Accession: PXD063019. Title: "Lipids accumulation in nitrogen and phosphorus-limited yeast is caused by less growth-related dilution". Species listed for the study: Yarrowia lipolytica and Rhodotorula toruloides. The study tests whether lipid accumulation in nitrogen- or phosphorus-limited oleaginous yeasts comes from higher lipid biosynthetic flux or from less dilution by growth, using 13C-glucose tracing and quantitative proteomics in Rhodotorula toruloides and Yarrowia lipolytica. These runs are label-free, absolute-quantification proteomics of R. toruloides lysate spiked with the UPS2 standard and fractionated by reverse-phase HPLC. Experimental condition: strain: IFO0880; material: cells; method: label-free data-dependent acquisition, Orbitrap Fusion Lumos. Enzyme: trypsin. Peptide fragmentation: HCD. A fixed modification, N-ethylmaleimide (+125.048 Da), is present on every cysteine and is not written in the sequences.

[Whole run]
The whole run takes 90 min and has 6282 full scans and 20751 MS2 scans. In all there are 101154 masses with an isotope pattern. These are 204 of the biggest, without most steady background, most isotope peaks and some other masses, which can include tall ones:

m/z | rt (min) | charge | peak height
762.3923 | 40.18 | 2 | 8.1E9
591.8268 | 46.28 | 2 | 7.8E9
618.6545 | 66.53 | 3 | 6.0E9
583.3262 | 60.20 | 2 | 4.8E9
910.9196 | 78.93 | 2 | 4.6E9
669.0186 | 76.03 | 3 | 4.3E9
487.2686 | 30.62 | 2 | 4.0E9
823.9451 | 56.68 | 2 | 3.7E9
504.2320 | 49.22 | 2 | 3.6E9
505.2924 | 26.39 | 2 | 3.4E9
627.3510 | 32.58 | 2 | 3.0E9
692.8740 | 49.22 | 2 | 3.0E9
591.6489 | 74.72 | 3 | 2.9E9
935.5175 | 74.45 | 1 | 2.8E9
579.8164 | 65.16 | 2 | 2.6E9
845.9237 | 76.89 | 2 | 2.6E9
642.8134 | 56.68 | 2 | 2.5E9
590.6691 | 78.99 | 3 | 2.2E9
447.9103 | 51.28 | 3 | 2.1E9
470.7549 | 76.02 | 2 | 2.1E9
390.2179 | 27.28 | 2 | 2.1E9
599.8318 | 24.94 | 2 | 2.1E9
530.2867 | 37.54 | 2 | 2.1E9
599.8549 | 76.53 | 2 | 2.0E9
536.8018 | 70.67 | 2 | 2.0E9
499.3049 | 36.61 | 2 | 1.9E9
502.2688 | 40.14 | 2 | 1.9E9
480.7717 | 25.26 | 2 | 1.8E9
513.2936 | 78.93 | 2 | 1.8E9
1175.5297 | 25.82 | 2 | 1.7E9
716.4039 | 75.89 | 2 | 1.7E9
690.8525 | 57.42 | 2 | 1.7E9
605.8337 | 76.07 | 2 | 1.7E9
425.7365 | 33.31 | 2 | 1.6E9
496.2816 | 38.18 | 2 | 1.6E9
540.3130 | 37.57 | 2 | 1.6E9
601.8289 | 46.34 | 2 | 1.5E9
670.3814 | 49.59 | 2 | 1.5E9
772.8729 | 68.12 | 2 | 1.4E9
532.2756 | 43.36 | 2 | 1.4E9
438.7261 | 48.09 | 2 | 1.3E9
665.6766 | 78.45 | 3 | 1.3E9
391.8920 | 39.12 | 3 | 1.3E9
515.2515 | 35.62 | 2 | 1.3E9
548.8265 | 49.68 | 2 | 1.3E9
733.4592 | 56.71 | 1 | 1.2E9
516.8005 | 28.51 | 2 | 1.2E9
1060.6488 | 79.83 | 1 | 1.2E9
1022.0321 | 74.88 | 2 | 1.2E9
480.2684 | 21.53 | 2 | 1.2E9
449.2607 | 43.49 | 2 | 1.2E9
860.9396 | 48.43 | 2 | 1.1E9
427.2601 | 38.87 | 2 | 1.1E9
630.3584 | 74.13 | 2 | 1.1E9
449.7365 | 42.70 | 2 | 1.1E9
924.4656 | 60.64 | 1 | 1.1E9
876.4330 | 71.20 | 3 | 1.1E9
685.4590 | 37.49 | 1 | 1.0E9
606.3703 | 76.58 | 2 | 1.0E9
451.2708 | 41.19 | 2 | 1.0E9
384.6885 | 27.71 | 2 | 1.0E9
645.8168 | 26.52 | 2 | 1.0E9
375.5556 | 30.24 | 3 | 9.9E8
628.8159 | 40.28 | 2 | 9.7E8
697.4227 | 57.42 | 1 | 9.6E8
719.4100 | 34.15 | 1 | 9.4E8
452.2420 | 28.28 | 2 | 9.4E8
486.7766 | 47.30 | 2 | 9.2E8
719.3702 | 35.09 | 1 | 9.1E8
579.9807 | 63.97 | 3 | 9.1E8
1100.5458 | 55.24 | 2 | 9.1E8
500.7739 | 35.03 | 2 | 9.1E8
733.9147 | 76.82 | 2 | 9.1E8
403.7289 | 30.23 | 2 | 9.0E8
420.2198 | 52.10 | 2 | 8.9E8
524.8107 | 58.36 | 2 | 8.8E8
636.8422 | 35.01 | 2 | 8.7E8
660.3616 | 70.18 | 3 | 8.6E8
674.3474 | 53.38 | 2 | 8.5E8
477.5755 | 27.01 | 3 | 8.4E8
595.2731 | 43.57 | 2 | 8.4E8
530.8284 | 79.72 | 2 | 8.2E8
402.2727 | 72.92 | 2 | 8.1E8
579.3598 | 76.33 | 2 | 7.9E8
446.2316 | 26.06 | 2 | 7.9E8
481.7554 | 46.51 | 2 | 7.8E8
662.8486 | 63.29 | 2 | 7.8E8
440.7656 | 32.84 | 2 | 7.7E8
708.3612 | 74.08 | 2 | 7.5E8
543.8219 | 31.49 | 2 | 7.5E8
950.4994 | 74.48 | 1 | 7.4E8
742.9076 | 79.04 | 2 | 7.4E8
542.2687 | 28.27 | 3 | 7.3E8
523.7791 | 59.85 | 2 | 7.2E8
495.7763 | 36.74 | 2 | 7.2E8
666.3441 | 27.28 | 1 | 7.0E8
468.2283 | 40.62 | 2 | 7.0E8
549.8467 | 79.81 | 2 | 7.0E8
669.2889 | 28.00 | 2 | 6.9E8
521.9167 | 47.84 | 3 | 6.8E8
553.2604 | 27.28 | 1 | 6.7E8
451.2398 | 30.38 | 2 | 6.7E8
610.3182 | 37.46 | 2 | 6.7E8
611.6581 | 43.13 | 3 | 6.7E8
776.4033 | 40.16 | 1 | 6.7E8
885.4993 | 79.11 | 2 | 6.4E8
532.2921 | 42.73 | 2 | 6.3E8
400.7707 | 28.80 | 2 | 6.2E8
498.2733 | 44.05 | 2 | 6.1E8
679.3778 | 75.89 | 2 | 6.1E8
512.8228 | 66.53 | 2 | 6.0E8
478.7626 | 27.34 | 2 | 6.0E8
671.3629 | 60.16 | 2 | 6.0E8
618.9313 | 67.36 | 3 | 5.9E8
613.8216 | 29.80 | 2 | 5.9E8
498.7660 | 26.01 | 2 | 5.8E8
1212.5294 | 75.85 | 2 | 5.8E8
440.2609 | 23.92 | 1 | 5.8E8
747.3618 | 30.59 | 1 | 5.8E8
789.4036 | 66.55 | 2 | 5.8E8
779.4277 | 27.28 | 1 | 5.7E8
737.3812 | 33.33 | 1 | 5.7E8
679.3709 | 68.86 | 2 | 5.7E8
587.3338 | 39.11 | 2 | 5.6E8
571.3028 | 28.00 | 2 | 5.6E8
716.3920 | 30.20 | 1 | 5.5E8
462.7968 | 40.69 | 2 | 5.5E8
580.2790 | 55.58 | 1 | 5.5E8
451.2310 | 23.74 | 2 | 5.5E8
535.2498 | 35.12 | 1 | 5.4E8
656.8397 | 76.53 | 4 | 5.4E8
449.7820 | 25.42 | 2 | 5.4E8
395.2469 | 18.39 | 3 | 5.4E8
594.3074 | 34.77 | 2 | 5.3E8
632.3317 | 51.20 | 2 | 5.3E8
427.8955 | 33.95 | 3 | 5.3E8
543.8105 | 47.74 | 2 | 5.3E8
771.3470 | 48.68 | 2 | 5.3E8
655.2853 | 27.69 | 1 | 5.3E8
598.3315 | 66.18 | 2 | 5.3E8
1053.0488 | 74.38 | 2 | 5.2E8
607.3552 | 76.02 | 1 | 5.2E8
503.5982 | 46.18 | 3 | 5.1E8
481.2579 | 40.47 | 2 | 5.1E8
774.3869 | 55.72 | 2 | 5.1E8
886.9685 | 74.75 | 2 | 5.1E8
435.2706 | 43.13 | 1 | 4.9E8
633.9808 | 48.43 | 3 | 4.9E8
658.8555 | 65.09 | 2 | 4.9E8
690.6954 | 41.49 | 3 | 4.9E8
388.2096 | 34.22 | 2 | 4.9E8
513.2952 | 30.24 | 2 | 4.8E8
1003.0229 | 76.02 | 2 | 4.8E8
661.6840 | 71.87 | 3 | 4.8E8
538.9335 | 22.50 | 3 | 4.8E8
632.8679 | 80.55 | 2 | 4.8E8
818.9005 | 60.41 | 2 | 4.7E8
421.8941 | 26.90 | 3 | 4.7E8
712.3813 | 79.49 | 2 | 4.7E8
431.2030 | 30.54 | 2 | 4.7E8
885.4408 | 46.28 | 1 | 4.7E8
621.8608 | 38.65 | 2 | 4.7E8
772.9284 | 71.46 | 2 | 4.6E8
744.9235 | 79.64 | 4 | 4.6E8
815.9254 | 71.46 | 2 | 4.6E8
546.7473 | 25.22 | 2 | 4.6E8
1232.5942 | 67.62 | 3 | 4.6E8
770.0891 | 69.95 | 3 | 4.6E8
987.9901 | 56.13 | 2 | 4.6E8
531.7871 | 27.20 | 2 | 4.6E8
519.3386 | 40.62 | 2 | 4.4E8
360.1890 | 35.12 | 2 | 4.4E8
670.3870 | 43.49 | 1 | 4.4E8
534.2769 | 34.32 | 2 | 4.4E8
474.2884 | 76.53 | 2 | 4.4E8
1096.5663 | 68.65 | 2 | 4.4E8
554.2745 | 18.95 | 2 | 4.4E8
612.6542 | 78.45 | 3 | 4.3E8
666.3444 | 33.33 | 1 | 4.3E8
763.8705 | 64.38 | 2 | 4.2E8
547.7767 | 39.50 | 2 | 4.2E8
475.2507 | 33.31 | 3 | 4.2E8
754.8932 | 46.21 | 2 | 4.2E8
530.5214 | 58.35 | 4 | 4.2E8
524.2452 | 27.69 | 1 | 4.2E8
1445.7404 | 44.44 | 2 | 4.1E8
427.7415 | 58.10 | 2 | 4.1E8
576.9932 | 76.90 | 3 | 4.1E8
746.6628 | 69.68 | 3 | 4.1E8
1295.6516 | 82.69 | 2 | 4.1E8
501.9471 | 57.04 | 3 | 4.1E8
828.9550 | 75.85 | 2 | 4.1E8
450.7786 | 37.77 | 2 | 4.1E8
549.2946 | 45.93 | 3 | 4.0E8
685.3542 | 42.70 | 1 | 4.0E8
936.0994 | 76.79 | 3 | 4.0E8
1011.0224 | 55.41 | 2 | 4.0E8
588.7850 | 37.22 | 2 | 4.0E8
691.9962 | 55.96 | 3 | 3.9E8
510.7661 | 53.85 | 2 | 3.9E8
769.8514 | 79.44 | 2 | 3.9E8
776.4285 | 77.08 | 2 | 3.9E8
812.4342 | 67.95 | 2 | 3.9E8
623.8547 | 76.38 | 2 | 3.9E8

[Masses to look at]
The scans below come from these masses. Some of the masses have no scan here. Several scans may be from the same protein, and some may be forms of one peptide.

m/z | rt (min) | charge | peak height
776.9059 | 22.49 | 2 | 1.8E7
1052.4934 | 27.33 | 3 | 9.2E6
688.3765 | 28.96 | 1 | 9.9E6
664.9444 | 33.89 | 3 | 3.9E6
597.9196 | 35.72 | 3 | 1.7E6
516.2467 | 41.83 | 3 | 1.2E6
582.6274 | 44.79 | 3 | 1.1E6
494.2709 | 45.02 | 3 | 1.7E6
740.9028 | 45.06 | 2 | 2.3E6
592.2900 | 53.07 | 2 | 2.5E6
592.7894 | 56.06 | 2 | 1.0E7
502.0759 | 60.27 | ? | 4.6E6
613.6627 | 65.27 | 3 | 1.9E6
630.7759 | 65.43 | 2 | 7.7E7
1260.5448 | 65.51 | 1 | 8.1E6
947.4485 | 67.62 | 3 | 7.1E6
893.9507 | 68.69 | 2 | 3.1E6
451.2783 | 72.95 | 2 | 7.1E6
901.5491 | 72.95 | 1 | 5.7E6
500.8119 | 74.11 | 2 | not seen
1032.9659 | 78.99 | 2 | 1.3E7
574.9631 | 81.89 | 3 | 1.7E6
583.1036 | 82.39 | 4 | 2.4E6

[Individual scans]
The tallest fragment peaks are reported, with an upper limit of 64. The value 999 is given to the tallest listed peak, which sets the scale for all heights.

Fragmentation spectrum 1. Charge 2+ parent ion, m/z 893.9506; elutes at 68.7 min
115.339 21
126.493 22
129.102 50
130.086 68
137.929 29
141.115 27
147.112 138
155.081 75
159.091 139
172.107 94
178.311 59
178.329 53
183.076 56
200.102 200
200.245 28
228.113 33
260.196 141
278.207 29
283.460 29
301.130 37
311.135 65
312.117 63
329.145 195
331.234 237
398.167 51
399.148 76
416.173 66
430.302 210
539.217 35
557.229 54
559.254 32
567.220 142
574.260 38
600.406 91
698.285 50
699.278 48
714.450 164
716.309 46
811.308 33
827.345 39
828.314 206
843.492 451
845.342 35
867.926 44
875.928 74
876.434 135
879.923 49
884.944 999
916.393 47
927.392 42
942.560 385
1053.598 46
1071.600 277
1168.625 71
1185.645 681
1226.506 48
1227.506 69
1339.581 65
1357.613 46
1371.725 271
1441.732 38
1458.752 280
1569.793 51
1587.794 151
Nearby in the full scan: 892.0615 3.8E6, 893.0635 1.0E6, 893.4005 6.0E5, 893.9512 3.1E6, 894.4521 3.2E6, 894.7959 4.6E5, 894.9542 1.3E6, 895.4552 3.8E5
What each peak is:
- y1-H2O, 129.102
- y1-NH3, 130.086
- y1, 147.112
- immonium W, 159.091
- a2, 172.107
- b2-NH3, 183.076
- b2, 200.102
- y2, 260.196
- internal WN, 301.130
- b3-H2O, 311.135
- b3-NH3, 312.117
- b3, 329.145
- y3, 331.234
- b4-H2O, 398.167
- b4-NH3, 399.148
- b4, 416.173
- y4, 430.302
- y6, 600.406
- b6-H2O, 698.285
- b6-NH3, 699.278
- y7, 714.450
- b7-NH3, 828.314
- y8, 843.492
- b7, 845.342
- precursor-H2O++, 884.944
- b8-NH3, 927.392
- y9, 942.560
- y10-H2O, 1053.598
- y10, 1071.600
- y11-NH3, 1168.625
- y11, 1185.645
- b11-H2O, 1226.506
- b11-H2O M+1, 1227.506
- b12-H2O, 1339.581
- b12, 1357.613
- y12, 1371.725
- y13-NH3, 1441.732
- y13, 1458.752
- y14-H2O, 1569.793
- y14, 1587.794
Plausible peptides:
* QAESWNEVENGIVAIK (confidence 99%)

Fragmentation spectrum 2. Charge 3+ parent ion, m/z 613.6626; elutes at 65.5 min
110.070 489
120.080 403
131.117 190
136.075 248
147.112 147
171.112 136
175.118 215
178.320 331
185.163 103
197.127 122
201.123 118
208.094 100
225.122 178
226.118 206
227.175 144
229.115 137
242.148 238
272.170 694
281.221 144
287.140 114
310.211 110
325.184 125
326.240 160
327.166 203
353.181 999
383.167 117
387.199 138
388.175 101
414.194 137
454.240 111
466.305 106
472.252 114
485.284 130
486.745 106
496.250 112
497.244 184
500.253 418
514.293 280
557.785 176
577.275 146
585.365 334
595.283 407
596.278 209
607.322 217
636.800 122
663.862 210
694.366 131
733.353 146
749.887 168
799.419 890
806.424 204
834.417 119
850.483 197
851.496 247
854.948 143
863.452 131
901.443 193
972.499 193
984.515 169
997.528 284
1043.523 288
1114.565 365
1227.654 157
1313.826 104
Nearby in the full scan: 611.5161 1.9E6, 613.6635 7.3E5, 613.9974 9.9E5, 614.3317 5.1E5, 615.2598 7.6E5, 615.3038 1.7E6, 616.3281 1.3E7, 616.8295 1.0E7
What each peak is:
- immonium H, 110.070
- immonium Y, 136.075
- y1, 175.118
- b2-NH3, 225.122
- b2, 242.148
- y2, 272.170
- b4, 414.194
- y8++, 486.745
- y4, 514.293
- y10++, 557.785
- y12++, 663.862
- y15++, 799.419
- b9-NH3, 850.483
- y16-NH3++, 854.948
- y16++, 863.452
- y7, 901.443
- y8, 972.499
- y9, 1043.523
- y10, 1114.565
- y11, 1227.654
Plausible peptides:
* LQGDVVLAAAYSHELPR (confidence 99%)

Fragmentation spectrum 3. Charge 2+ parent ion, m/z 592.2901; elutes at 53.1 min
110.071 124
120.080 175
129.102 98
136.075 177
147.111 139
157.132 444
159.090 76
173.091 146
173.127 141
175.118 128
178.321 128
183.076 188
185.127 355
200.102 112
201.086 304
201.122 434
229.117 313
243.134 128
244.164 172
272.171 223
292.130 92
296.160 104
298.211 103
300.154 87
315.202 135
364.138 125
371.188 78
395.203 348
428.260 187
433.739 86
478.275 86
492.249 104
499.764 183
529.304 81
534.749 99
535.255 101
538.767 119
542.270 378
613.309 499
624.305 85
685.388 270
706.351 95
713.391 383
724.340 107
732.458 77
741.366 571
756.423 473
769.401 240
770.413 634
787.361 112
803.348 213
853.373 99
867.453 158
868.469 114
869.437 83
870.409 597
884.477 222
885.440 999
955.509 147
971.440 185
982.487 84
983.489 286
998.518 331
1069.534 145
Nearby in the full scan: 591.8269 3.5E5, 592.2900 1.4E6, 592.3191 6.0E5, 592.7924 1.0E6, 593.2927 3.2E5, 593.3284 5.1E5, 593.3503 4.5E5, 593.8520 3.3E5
What each peak is:
- immonium F, 120.080
- immonium Y, 136.075
- a2, 173.091
- y1, 175.118
- b2-H2O, 183.076
- b2, 201.086
- b3-H2O, 296.160
- y6++, 371.188
- y3, 395.203
- y8++, 492.249
- y4, 542.270
- y5, 613.309
- y6-NH3, 724.340
- y6, 741.366
- y7, 870.409
- y8, 983.489
Plausible peptides:
* EALEQAFGYR (confidence 99%)

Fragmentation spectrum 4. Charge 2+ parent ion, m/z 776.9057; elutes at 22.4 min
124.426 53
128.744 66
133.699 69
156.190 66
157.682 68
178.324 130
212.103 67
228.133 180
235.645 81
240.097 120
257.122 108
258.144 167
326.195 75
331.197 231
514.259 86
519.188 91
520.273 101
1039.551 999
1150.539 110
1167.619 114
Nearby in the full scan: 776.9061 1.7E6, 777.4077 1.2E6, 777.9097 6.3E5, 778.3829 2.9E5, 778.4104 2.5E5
What each peak is:
- internal VQ, 228.133
- internal QQ, 257.122
- b3, 258.144
- y3, 331.197
- b5, 514.259
- y11++, 520.273
- y11, 1039.551
- y12, 1167.619
Plausible peptides:
* SAVQQPAQQAAAAPSK (confidence 90%)

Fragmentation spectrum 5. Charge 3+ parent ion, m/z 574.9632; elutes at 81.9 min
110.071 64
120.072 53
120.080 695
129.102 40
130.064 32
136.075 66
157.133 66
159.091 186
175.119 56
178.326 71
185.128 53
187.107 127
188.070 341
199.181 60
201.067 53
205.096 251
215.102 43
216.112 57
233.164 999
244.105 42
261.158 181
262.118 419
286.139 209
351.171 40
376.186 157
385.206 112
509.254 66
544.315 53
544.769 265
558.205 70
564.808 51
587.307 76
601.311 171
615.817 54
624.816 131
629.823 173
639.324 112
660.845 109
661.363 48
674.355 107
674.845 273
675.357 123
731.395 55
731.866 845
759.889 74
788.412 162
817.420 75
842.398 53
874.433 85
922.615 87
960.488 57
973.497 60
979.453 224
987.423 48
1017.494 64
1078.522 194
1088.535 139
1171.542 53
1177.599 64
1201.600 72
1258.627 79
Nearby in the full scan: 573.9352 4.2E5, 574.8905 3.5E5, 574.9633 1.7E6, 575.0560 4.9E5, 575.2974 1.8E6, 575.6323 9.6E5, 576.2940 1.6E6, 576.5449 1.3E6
What each peak is:
- immonium H, 110.071
- immonium F, 120.080
- internal AL-CO, 157.133
- immonium W, 159.091
- internal AL, 185.128
- internal DV-CO, 187.107
- y1, 205.096
- internal DV, 215.102
- a2, 233.164
- b2, 261.158
- y2, 262.118
- internal DVA, 286.139
- b3, 376.186
- internal DVAV, 385.206
- y12++, 624.816
- b12++, 639.324
- y13++, 674.355
- b13++, 674.845
- b14++, 731.395
- y14++, 731.866
- b15++, 759.889
- y15++, 788.412
- y8, 842.398
- y9, 979.453
- y10, 1078.522
- y11, 1177.599
Plausible peptides:
* FIDVAVVHAHMGALGW (confidence 99%)

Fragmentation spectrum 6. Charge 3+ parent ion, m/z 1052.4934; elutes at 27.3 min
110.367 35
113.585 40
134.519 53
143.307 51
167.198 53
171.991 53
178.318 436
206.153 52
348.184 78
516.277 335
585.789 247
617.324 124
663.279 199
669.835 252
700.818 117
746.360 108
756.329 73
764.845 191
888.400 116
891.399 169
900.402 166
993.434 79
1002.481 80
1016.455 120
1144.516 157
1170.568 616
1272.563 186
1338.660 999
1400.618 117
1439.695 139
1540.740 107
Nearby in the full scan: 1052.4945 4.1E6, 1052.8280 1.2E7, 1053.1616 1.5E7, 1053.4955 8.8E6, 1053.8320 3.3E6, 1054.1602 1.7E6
What each peak is:
- y3, 348.184
- y5, 516.277
- y12++, 585.789
- y6, 617.324
- b7, 663.279
- y14++, 669.835
- b13++, 700.818
- y7, 746.360
- b14-NH3++, 756.329
- b14++, 764.845
- b9, 888.400
- b17-H2O++, 900.402
- y10, 1002.481
- b10, 1016.455
- b11, 1144.516
- y12, 1170.568
- b12, 1272.563
- y14, 1338.660
- b13, 1400.618
- y15, 1439.695
- y16, 1540.740
Plausible peptides:
* N[+0.9840]GGAPHQPQQQQQQSTTPAPAANAETPASNK (confidence 90%)

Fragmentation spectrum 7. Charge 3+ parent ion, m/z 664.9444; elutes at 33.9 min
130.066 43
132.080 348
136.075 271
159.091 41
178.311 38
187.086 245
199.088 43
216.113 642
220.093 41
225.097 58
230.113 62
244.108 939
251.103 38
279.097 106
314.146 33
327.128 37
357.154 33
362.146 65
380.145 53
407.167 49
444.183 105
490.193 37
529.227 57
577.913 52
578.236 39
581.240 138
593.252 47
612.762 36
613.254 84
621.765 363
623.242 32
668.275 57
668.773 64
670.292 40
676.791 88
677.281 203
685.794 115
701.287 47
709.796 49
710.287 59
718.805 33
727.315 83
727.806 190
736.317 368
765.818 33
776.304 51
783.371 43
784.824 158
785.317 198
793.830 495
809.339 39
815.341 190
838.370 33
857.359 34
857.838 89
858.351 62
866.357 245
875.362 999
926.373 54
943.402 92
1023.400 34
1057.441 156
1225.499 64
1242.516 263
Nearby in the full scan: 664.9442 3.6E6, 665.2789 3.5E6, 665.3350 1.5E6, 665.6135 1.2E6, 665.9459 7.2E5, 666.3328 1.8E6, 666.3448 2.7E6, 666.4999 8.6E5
What each peak is:
- immonium Y, 136.075
- immonium W, 159.091
- a2, 216.113
- y2, 220.093
- internal HS, 225.097
- internal TQ, 230.113
- b2, 244.108
- internal YD-CO, 251.103
- internal YD, 279.097
- internal QGQ, 314.146
- y3, 357.154
- internal YDT, 380.145
- b3, 407.167
- y4, 444.183
- y9++, 529.227
- y5, 581.240
- y10++, 593.252
- y11-H2O++, 612.762
- y11-NH3++, 613.254
- y11++, 621.765
- b5, 623.242
- y12-H2O++, 676.791
- y12-NH3++, 677.281
- y12++, 685.794
- y13-H2O++, 727.315
- y13-NH3++, 727.806
- y13++, 736.317
- y14-H2O++, 784.824
- y14-NH3++, 785.317
- y14++, 793.830
- y7, 815.341
- y15-H2O++, 866.357
- y15++, 875.362
- y8-NH3, 926.373
- y8, 943.402
- y9, 1057.441
- y11-NH3, 1225.499
- y11, 1242.516
Plausible peptides:
* GWYDTQGQNQSFHSHSN (confidence 99%)

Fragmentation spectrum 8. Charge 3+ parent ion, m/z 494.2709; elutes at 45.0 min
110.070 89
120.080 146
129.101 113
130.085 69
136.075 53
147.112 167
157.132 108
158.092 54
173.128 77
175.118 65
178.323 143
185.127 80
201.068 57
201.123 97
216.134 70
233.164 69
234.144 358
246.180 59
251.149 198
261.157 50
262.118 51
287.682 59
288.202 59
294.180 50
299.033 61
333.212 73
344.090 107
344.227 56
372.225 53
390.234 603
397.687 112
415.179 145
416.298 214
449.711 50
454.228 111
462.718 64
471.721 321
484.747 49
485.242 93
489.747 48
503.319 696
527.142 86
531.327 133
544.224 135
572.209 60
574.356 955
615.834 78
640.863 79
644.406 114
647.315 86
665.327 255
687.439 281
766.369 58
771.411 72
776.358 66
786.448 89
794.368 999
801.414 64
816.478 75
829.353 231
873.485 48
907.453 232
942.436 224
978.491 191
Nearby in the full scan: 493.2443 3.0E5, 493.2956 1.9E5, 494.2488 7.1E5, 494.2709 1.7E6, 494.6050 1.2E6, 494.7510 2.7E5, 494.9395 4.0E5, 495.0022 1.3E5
What each peak is:
- immonium H, 110.070
- y1-H2O, 129.101
- y1-NH3, 130.085
- y1, 147.112
- internal LA-CO, 157.132
- internal LA, 185.127
- y2, 246.180
- b2, 251.149
- y6++, 287.682
- y3, 333.212
- y7++, 344.227
- y4-H2O, 372.225
- y4, 390.234
- b7++, 397.687
- internal PTSE, 415.179
- b8++, 454.228
- b9++, 489.747
- y5, 503.319
- internal PTSEE, 544.224
- y6, 574.356
- y12++, 615.834
- b6-H2O, 647.315
- b6, 665.327
- y7, 687.439
- a7, 766.369
- b7-H2O, 776.358
- b7, 794.368
- y8, 816.478
- b8, 907.453
- b9, 978.491
Plausible peptides:
* LHPTSEELAIGSVK (confidence 99%)

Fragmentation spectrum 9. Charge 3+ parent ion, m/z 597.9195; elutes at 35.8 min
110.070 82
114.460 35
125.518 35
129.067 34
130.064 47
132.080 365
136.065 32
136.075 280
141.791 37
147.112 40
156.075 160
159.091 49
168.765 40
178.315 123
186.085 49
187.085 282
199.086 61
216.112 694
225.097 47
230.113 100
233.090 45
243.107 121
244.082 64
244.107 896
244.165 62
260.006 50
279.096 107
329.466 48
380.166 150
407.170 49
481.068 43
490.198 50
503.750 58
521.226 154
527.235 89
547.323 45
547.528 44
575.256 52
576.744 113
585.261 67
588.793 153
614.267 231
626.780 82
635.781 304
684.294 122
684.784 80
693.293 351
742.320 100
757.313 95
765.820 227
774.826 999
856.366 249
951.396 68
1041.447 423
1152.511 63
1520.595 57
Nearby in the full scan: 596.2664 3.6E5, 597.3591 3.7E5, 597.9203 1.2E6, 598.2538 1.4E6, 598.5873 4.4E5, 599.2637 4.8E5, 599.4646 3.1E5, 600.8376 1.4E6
Relative to scan 7, the neutral mass is about 201.07 Da lighter. Shared peaks include scan 7's b2 and b3. Shifted by that mass: scan 7's y3 to 156.075 (y1 here), y4 to 243.107 (y2 here), y5 to 380.166 (y3 here), y7 to 614.267 (y5 here), y8 to 742.320 (y6 here).
What each peak is:
- immonium H, 110.070
- immonium Y, 136.075
- y1, 156.075
- immonium W, 159.091
- internal QG, 186.085
- a2, 216.112
- y2-H2O, 225.097
- internal TQ, 230.113
- y2, 243.107
- b2, 244.107
- internal YD, 279.096
- y3, 380.166
- b3, 407.170
- y9++, 521.226
- y4, 527.235
- y10-NH3++, 576.744
- y10++, 585.261
- y5, 614.267
- y11-H2O++, 626.780
- y11++, 635.781
- y12-H2O++, 684.294
- y12-NH3++, 684.784
- y12++, 693.293
- y6, 742.320
- y13-H2O++, 765.820
- y13++, 774.826
- y7, 856.366
- y9, 1041.447
Plausible peptides:
* GWYDTQGQNQSFHSH (confidence 99%)

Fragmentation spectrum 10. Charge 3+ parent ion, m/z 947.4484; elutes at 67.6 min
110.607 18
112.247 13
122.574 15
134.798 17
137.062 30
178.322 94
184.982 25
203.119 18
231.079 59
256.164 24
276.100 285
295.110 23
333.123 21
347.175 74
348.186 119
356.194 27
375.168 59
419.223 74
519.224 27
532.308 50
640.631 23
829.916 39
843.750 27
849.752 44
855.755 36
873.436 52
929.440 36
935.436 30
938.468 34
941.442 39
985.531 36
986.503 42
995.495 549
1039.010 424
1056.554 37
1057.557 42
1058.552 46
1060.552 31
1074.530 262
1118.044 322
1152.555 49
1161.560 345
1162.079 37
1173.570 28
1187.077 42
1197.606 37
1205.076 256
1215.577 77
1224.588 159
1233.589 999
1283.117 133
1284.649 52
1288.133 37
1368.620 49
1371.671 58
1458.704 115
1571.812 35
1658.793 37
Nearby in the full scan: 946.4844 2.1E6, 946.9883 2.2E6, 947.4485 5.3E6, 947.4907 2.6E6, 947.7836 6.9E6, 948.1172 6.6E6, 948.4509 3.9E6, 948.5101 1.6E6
What each peak is:
- b3, 276.100
- a4, 347.175
- y4, 348.186
- b4, 375.168
- y5, 419.223
- b6, 519.224
- y6, 532.308
- y17++, 829.916
- y27+++, 855.755
- y18++, 873.436
- precursor-H2O+++, 941.442
- y20++, 995.495
- y21++, 1039.010
- y11, 1060.552
- y22++, 1074.530
- y23++, 1118.044
- y24-H2O++, 1152.555
- y24++, 1161.560
- y12, 1197.606
- y25++, 1205.076
- y26-H2O++, 1224.588
- y26++, 1233.589
- y27++, 1283.117
- y13, 1284.649
- y14, 1371.671
- y15, 1458.704
- y16, 1571.812
Plausible peptides:
* SGMVGSSSASPFSSLSSSHDAQTLLAGSGK (confidence 99%)

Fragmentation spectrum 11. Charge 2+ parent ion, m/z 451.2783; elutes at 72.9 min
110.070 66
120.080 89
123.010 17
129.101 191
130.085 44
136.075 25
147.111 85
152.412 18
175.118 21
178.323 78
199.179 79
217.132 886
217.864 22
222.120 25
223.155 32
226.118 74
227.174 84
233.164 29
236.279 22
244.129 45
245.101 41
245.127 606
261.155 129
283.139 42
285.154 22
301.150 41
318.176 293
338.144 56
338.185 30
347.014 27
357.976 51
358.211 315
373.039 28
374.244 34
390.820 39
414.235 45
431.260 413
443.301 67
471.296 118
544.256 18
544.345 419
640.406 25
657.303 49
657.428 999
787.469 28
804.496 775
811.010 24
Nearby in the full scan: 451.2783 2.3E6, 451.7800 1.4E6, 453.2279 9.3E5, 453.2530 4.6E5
What each peak is:
- immonium F, 120.080
- y1-H2O, 129.101
- y1-NH3, 130.085
- y1, 147.111
- internal LI-CO, 199.179
- a2, 217.132
- internal LI, 227.174
- y2-NH3, 244.129
- b2, 245.127
- y2, 261.155
- internal LGN, 285.154
- y3-NH3, 301.150
- y3, 318.176
- b3, 358.211
- internal FLI, 374.244
- y4-NH3, 414.235
- y4, 431.260
- a4, 443.301
- b4, 471.296
- y5, 544.345
- y6-NH3, 640.406
- y6, 657.428
- y7-NH3, 787.469
- y7, 804.496
Plausible peptides:
* PFLILGNK (confidence 99%)

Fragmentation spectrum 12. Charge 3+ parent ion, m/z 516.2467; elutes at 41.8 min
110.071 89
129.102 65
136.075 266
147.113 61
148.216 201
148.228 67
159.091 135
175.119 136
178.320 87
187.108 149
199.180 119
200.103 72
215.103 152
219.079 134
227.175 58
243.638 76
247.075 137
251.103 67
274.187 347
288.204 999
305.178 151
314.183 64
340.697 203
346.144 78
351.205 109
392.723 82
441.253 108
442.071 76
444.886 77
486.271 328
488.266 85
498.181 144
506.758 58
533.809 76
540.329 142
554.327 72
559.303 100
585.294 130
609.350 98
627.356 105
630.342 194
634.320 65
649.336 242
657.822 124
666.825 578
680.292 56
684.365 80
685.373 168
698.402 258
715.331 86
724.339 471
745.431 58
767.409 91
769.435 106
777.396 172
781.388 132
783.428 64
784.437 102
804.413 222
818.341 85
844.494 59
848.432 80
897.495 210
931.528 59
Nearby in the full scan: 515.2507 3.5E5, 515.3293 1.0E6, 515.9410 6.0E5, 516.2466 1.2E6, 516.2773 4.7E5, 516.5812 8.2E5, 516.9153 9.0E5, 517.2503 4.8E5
What each peak is:
- immonium H, 110.071
- y1-H2O, 129.102
- immonium Y, 136.075
- y1, 147.113
- a2, 187.108
- b2, 215.103
- y12+++, 444.886
- y11++, 585.294
- y12-H2O++, 657.822
- y12++, 666.825
- y13-H2O++, 715.331
- y13++, 724.339
Plausible peptides:
* VDYGHTEVAAHYGK (confidence 40%)
* something else (confidence 60%)

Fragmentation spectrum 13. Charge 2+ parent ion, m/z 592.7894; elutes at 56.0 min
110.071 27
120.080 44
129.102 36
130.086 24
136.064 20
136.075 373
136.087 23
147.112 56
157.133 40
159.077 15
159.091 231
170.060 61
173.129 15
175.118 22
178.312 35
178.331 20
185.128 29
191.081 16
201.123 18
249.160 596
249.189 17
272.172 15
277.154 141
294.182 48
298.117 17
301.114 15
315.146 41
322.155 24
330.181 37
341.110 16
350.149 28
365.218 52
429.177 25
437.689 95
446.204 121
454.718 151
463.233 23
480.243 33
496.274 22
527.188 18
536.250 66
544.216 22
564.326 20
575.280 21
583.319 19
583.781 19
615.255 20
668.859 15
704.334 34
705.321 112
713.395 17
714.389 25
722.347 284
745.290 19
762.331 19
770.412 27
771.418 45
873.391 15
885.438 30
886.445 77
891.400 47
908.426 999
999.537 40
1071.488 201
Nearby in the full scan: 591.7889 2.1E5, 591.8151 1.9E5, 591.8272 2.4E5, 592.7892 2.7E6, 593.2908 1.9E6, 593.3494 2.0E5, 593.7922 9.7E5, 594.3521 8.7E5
What each peak is:
- immonium F, 120.080
- y1-H2O, 129.102
- y1-NH3, 130.086
- immonium Y, 136.075
- y1, 147.112
- immonium W, 159.091
- a2, 249.160
- b2, 277.154
- y2, 294.182
- internal NDA, 301.114
- internal WQ, 315.146
- internal YW-CO, 322.155
- internal YW, 350.149
- y3, 365.218
- y7-NH3++, 446.204
- y7++, 454.718
- b3, 463.233
- y4, 480.243
- y8++, 536.250
- internal WQND, 544.216
- precursor-H2O++, 583.781
- y6-H2O, 704.334
- y6-NH3, 705.321
- y6, 722.347
- b7-H2O, 873.391
- b7, 891.400
- y7, 908.426
- y8, 1071.488
Plausible peptides:
* LYWQNDAFK (confidence 99%)

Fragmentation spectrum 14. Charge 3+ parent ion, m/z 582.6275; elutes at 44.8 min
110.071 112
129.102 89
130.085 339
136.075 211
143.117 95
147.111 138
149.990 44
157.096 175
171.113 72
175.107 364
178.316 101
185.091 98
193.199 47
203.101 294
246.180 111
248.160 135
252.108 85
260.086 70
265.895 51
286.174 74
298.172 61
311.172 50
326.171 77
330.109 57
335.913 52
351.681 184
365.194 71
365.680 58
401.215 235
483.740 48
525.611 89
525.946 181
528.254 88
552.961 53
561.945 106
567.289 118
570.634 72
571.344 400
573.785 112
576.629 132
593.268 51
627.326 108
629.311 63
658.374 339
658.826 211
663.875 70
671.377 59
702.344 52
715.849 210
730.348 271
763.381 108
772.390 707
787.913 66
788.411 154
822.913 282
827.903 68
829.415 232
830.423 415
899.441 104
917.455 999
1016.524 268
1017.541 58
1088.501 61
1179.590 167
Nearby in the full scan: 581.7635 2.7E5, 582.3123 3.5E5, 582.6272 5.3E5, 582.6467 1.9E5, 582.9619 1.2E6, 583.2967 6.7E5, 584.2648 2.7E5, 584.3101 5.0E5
What each peak is:
- immonium H, 110.071
- y1-H2O, 129.102
- y1-NH3, 130.085
- immonium Y, 136.075
- y1, 147.111
- a2, 175.107
- b2-H2O, 185.091
- b2, 203.101
- y2, 246.180
- internal NH, 252.108
- internal SGD, 260.086
- y5++, 286.174
- b3-H2O, 298.172
- internal PDI, 326.171
- internal LNH, 365.194
- b6++, 365.680
- internal LNHY, 528.254
- b5, 567.289
- y5, 571.344
- precursor-H2O+++, 576.629
- y6, 658.374
- y12++, 658.826
- y13++, 715.849
- b6, 730.348
- y14-H2O++, 763.381
- y14++, 772.390
- y15++, 822.913
- b7, 829.415
- y8, 830.423
- y9, 917.455
- y10, 1016.524
- b10, 1088.501
- y11, 1179.590
Plausible peptides:
* TTLNHYVSGDSPDIVK (confidence 99%)

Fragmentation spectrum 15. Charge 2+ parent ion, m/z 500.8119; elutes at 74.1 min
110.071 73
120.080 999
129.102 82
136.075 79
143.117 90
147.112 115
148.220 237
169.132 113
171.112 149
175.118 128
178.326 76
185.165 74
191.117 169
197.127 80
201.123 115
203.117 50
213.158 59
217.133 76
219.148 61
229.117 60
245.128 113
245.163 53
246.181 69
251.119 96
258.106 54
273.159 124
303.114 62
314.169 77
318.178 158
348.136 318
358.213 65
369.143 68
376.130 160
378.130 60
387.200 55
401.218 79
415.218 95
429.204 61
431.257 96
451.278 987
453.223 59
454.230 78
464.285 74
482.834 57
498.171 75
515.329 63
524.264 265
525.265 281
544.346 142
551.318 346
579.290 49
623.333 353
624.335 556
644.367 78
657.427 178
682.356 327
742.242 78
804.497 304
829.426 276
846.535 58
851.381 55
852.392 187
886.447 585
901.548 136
Relative to scan 11, this peptide measures about 99.07 Da heavier. The peaks in common include scan 11's y1, y3, y4, y5, y6 and y7.
What each peak is:
- immonium F, 120.080
- y1-H2O, 129.102
- y1, 147.112
- a2, 169.132
- b2, 197.127
- y3, 318.178
- internal PFL, 358.213
- y4, 431.257
- y8++, 451.278
- y5, 544.346
- y6, 657.427
- y7, 804.497
- y8, 901.548
Plausible peptides:
* VPFLILGNK (confidence 99%)

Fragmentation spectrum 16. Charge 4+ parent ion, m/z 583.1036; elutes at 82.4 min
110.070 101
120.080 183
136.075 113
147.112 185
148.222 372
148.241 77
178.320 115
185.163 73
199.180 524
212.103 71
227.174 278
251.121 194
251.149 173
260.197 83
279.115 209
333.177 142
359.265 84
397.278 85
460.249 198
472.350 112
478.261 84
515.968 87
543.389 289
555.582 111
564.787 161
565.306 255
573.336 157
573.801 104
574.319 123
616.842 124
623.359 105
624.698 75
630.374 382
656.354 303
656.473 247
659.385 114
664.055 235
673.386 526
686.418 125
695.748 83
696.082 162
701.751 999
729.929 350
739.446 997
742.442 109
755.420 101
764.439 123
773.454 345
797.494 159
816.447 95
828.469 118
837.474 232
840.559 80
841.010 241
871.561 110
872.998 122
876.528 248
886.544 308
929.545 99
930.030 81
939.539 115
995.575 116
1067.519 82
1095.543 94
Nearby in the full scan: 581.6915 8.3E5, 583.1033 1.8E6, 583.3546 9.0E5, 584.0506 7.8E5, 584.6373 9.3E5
What each peak is:
- immonium H, 110.070
- y1, 147.112
- a2, 199.180
- b2, 227.174
- y2, 260.197
- y3, 359.265
- y4, 472.350
- b15+++, 515.968
- y5, 543.389
- b12++, 616.842
- y18+++, 630.374
- y6, 656.473
- y19+++, 664.055
- b13++, 673.386
- y20+++, 701.751
- b14++, 729.929
- y21+++, 739.446
- b15-H2O++, 764.439
- b15++, 773.454
- y15++, 797.494
- b16-H2O++, 828.469
- b16++, 837.474
- y16++, 841.010
- y8, 871.561
- y17++, 876.528
- b18++, 929.545
- y19++, 995.575
Plausible peptides:
* ILITHASPGREGLISQLALVLK (confidence 99%)

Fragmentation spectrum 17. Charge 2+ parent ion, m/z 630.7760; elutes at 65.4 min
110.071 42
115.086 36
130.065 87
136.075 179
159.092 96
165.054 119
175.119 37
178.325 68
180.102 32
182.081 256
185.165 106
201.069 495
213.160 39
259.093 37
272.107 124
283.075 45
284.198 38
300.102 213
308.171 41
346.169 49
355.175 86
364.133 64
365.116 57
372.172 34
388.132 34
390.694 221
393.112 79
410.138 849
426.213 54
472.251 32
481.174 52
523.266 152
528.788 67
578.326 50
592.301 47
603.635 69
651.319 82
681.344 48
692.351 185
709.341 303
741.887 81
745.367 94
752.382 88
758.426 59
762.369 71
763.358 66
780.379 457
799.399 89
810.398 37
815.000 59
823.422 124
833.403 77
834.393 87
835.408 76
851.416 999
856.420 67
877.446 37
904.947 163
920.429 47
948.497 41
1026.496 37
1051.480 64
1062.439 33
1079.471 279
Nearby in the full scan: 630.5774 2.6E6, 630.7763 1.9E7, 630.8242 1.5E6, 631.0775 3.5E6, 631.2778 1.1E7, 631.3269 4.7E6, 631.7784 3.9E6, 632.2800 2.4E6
What each peak is:
- immonium H, 110.071
- immonium Y, 136.075
- immonium W, 159.092
- y1, 182.081
- internal AC-CO, 272.107
- internal AC, 300.102
- b3, 308.171
- b6-H2O++, 346.169
- b6++, 355.175
- b7++, 390.694
- y2, 410.138
- b8++, 426.213
- y3, 481.174
- b5, 523.266
- a6, 681.344
- b6, 709.341
- a7, 752.382
- b7-H2O, 762.369
- b7-NH3, 763.358
- b7, 780.379
- a8, 823.422
- b8-H2O, 833.403
- b8-NH3, 834.393
- b8, 851.416
- a9, 1051.480
- b9-NH3, 1062.439
- b9, 1079.471
Plausible peptides:
* HGLTNWAACY (confidence 99%)

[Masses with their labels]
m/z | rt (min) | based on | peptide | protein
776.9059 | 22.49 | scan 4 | SAVQQPAQQAAAAPSK | BY PROTMAP: gi|647403498|emb|CDR49612.1| RHTO0S28e01662g1_1 [Rhodosporidium toruloides] (A0A0K3CD26)
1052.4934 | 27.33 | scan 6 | N[+0.9840]GGAPHQPQQQQQQSTTPAPAANAETPASNK | BY PROTMAP: gi|647403498|emb|CDR49612.1| RHTO0S28e01662g1_1 [Rhodosporidium toruloides] (A0A0K3CD26)
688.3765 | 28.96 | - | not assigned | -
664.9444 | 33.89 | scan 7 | GWYDTQGQNQSFHSHSN | Replication protein A subunit (A0A0K3CE99)
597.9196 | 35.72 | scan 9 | GWYDTQGQNQSFHSH | Replication protein A subunit (A0A0K3CE99)
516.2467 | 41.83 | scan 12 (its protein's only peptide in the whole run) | VDYGHTEVAAHYGK (only a guess) | Glutamate synthase [NADH] (A0A1D8N8M9), if the peptide is right (rests on one peptide)
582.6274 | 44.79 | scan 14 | TTLNHYVSGDSPDIVK | Replication protein A subunit (A0A0K3CE99)
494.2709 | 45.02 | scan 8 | LHPTSEELAIGSVK | Small COPII coat GTPase SAR1 (A0A511KKG3)
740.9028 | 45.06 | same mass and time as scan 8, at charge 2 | LHPTSEELAIGSVK | Small COPII coat GTPase SAR1 (A0A511KKG3)
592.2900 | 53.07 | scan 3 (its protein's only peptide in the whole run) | EALEQAFGYR | RHTO0S07e07074g1_1 (A0A061B813) (rests on one peptide)
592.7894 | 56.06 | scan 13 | LYWQNDAFK | Glutathione-S-transferase (A0A0K3CPH2)
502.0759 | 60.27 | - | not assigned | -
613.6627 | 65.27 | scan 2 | LQGDVVLAAAYSHELPR | Large ribosomal subunit protein uL18 C-terminal eukaryotes domain-containing protein (A0A2T0AC36)
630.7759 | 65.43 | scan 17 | HGLTNWAACY | Large ribosomal subunit protein uL18 C-terminal eukaryotes domain-containing protein (A0A2T0AC36)
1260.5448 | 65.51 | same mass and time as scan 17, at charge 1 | HGLTNWAACY | Large ribosomal subunit protein uL18 C-terminal eukaryotes domain-containing protein (A0A2T0AC36)
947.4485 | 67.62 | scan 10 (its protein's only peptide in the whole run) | SGMVGSSSASPFSSLSSSHDAQTLLAGSGK | Proteophosphoglycan ppg4 (A0A0K3CQC2) (rests on one peptide)
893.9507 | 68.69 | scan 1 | QAESWNEVENGIVAIK | Replication protein A subunit (A0A0K3CE99)
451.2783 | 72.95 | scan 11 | PFLILGNK | Small COPII coat GTPase SAR1 (A0A511KKG3)
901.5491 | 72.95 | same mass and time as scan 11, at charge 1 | PFLILGNK | Small COPII coat GTPase SAR1 (A0A511KKG3)
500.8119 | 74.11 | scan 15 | VPFLILGNK | Small COPII coat GTPase SAR1 (A0A511KKG3)
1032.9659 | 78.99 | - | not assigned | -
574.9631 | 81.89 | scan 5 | FIDVAVVHAHMGALGW | Glutathione-S-transferase (A0A0K3CPH2)
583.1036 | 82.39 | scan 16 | ILITHASPGREGLISQLALVLK | BY PROTMAP: gi|647403498|emb|CDR49612.1| RHTO0S28e01662g1_1 [Rhodosporidium toruloides] (A0A0K3CD26)

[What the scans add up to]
- Scans 1, 7, 9 and 14: 4 peptides of Replication protein A subunit (FGENESH: predicted gene_7.290, A0A0K3CE99). These scans cover residues 61-76, 367-382 and 416-432 of its 620 residues.
- Scans 2 and 17: 2 peptides of Large ribosomal subunit protein uL18 C-terminal eukaryotes domain-containing protein (AAT19DRAFT_13610, A0A2T0AC36). These scans cover residues 89-105 and 110-119 of its 317 residues.
- Scans 4, 6 and 16: 3 peptides of BY PROTMAP: gi|647403498|emb|CDR49612.1| RHTO0S28e01662g1_1 [Rhodosporidium toruloides] (FGENESH: predicted gene_5.199, A0A0K3CD26). These scans cover residues 5-20, 313-334 and 629-659 of its 757 residues.
- Scans 5 and 13: 2 peptides of Glutathione-S-transferase (FGENESH: predicted gene_18.41, A0A0K3CPH2). These scans cover residues 82-97 and 302-310 of its 346 residues.
- Scans 8, 11 and 15: 3 peptides of Small COPII coat GTPase SAR1 (Rt10032_c09g3971, A0A511KKG3). These scans cover residues 99-112 and 169-177 of its 236 residues.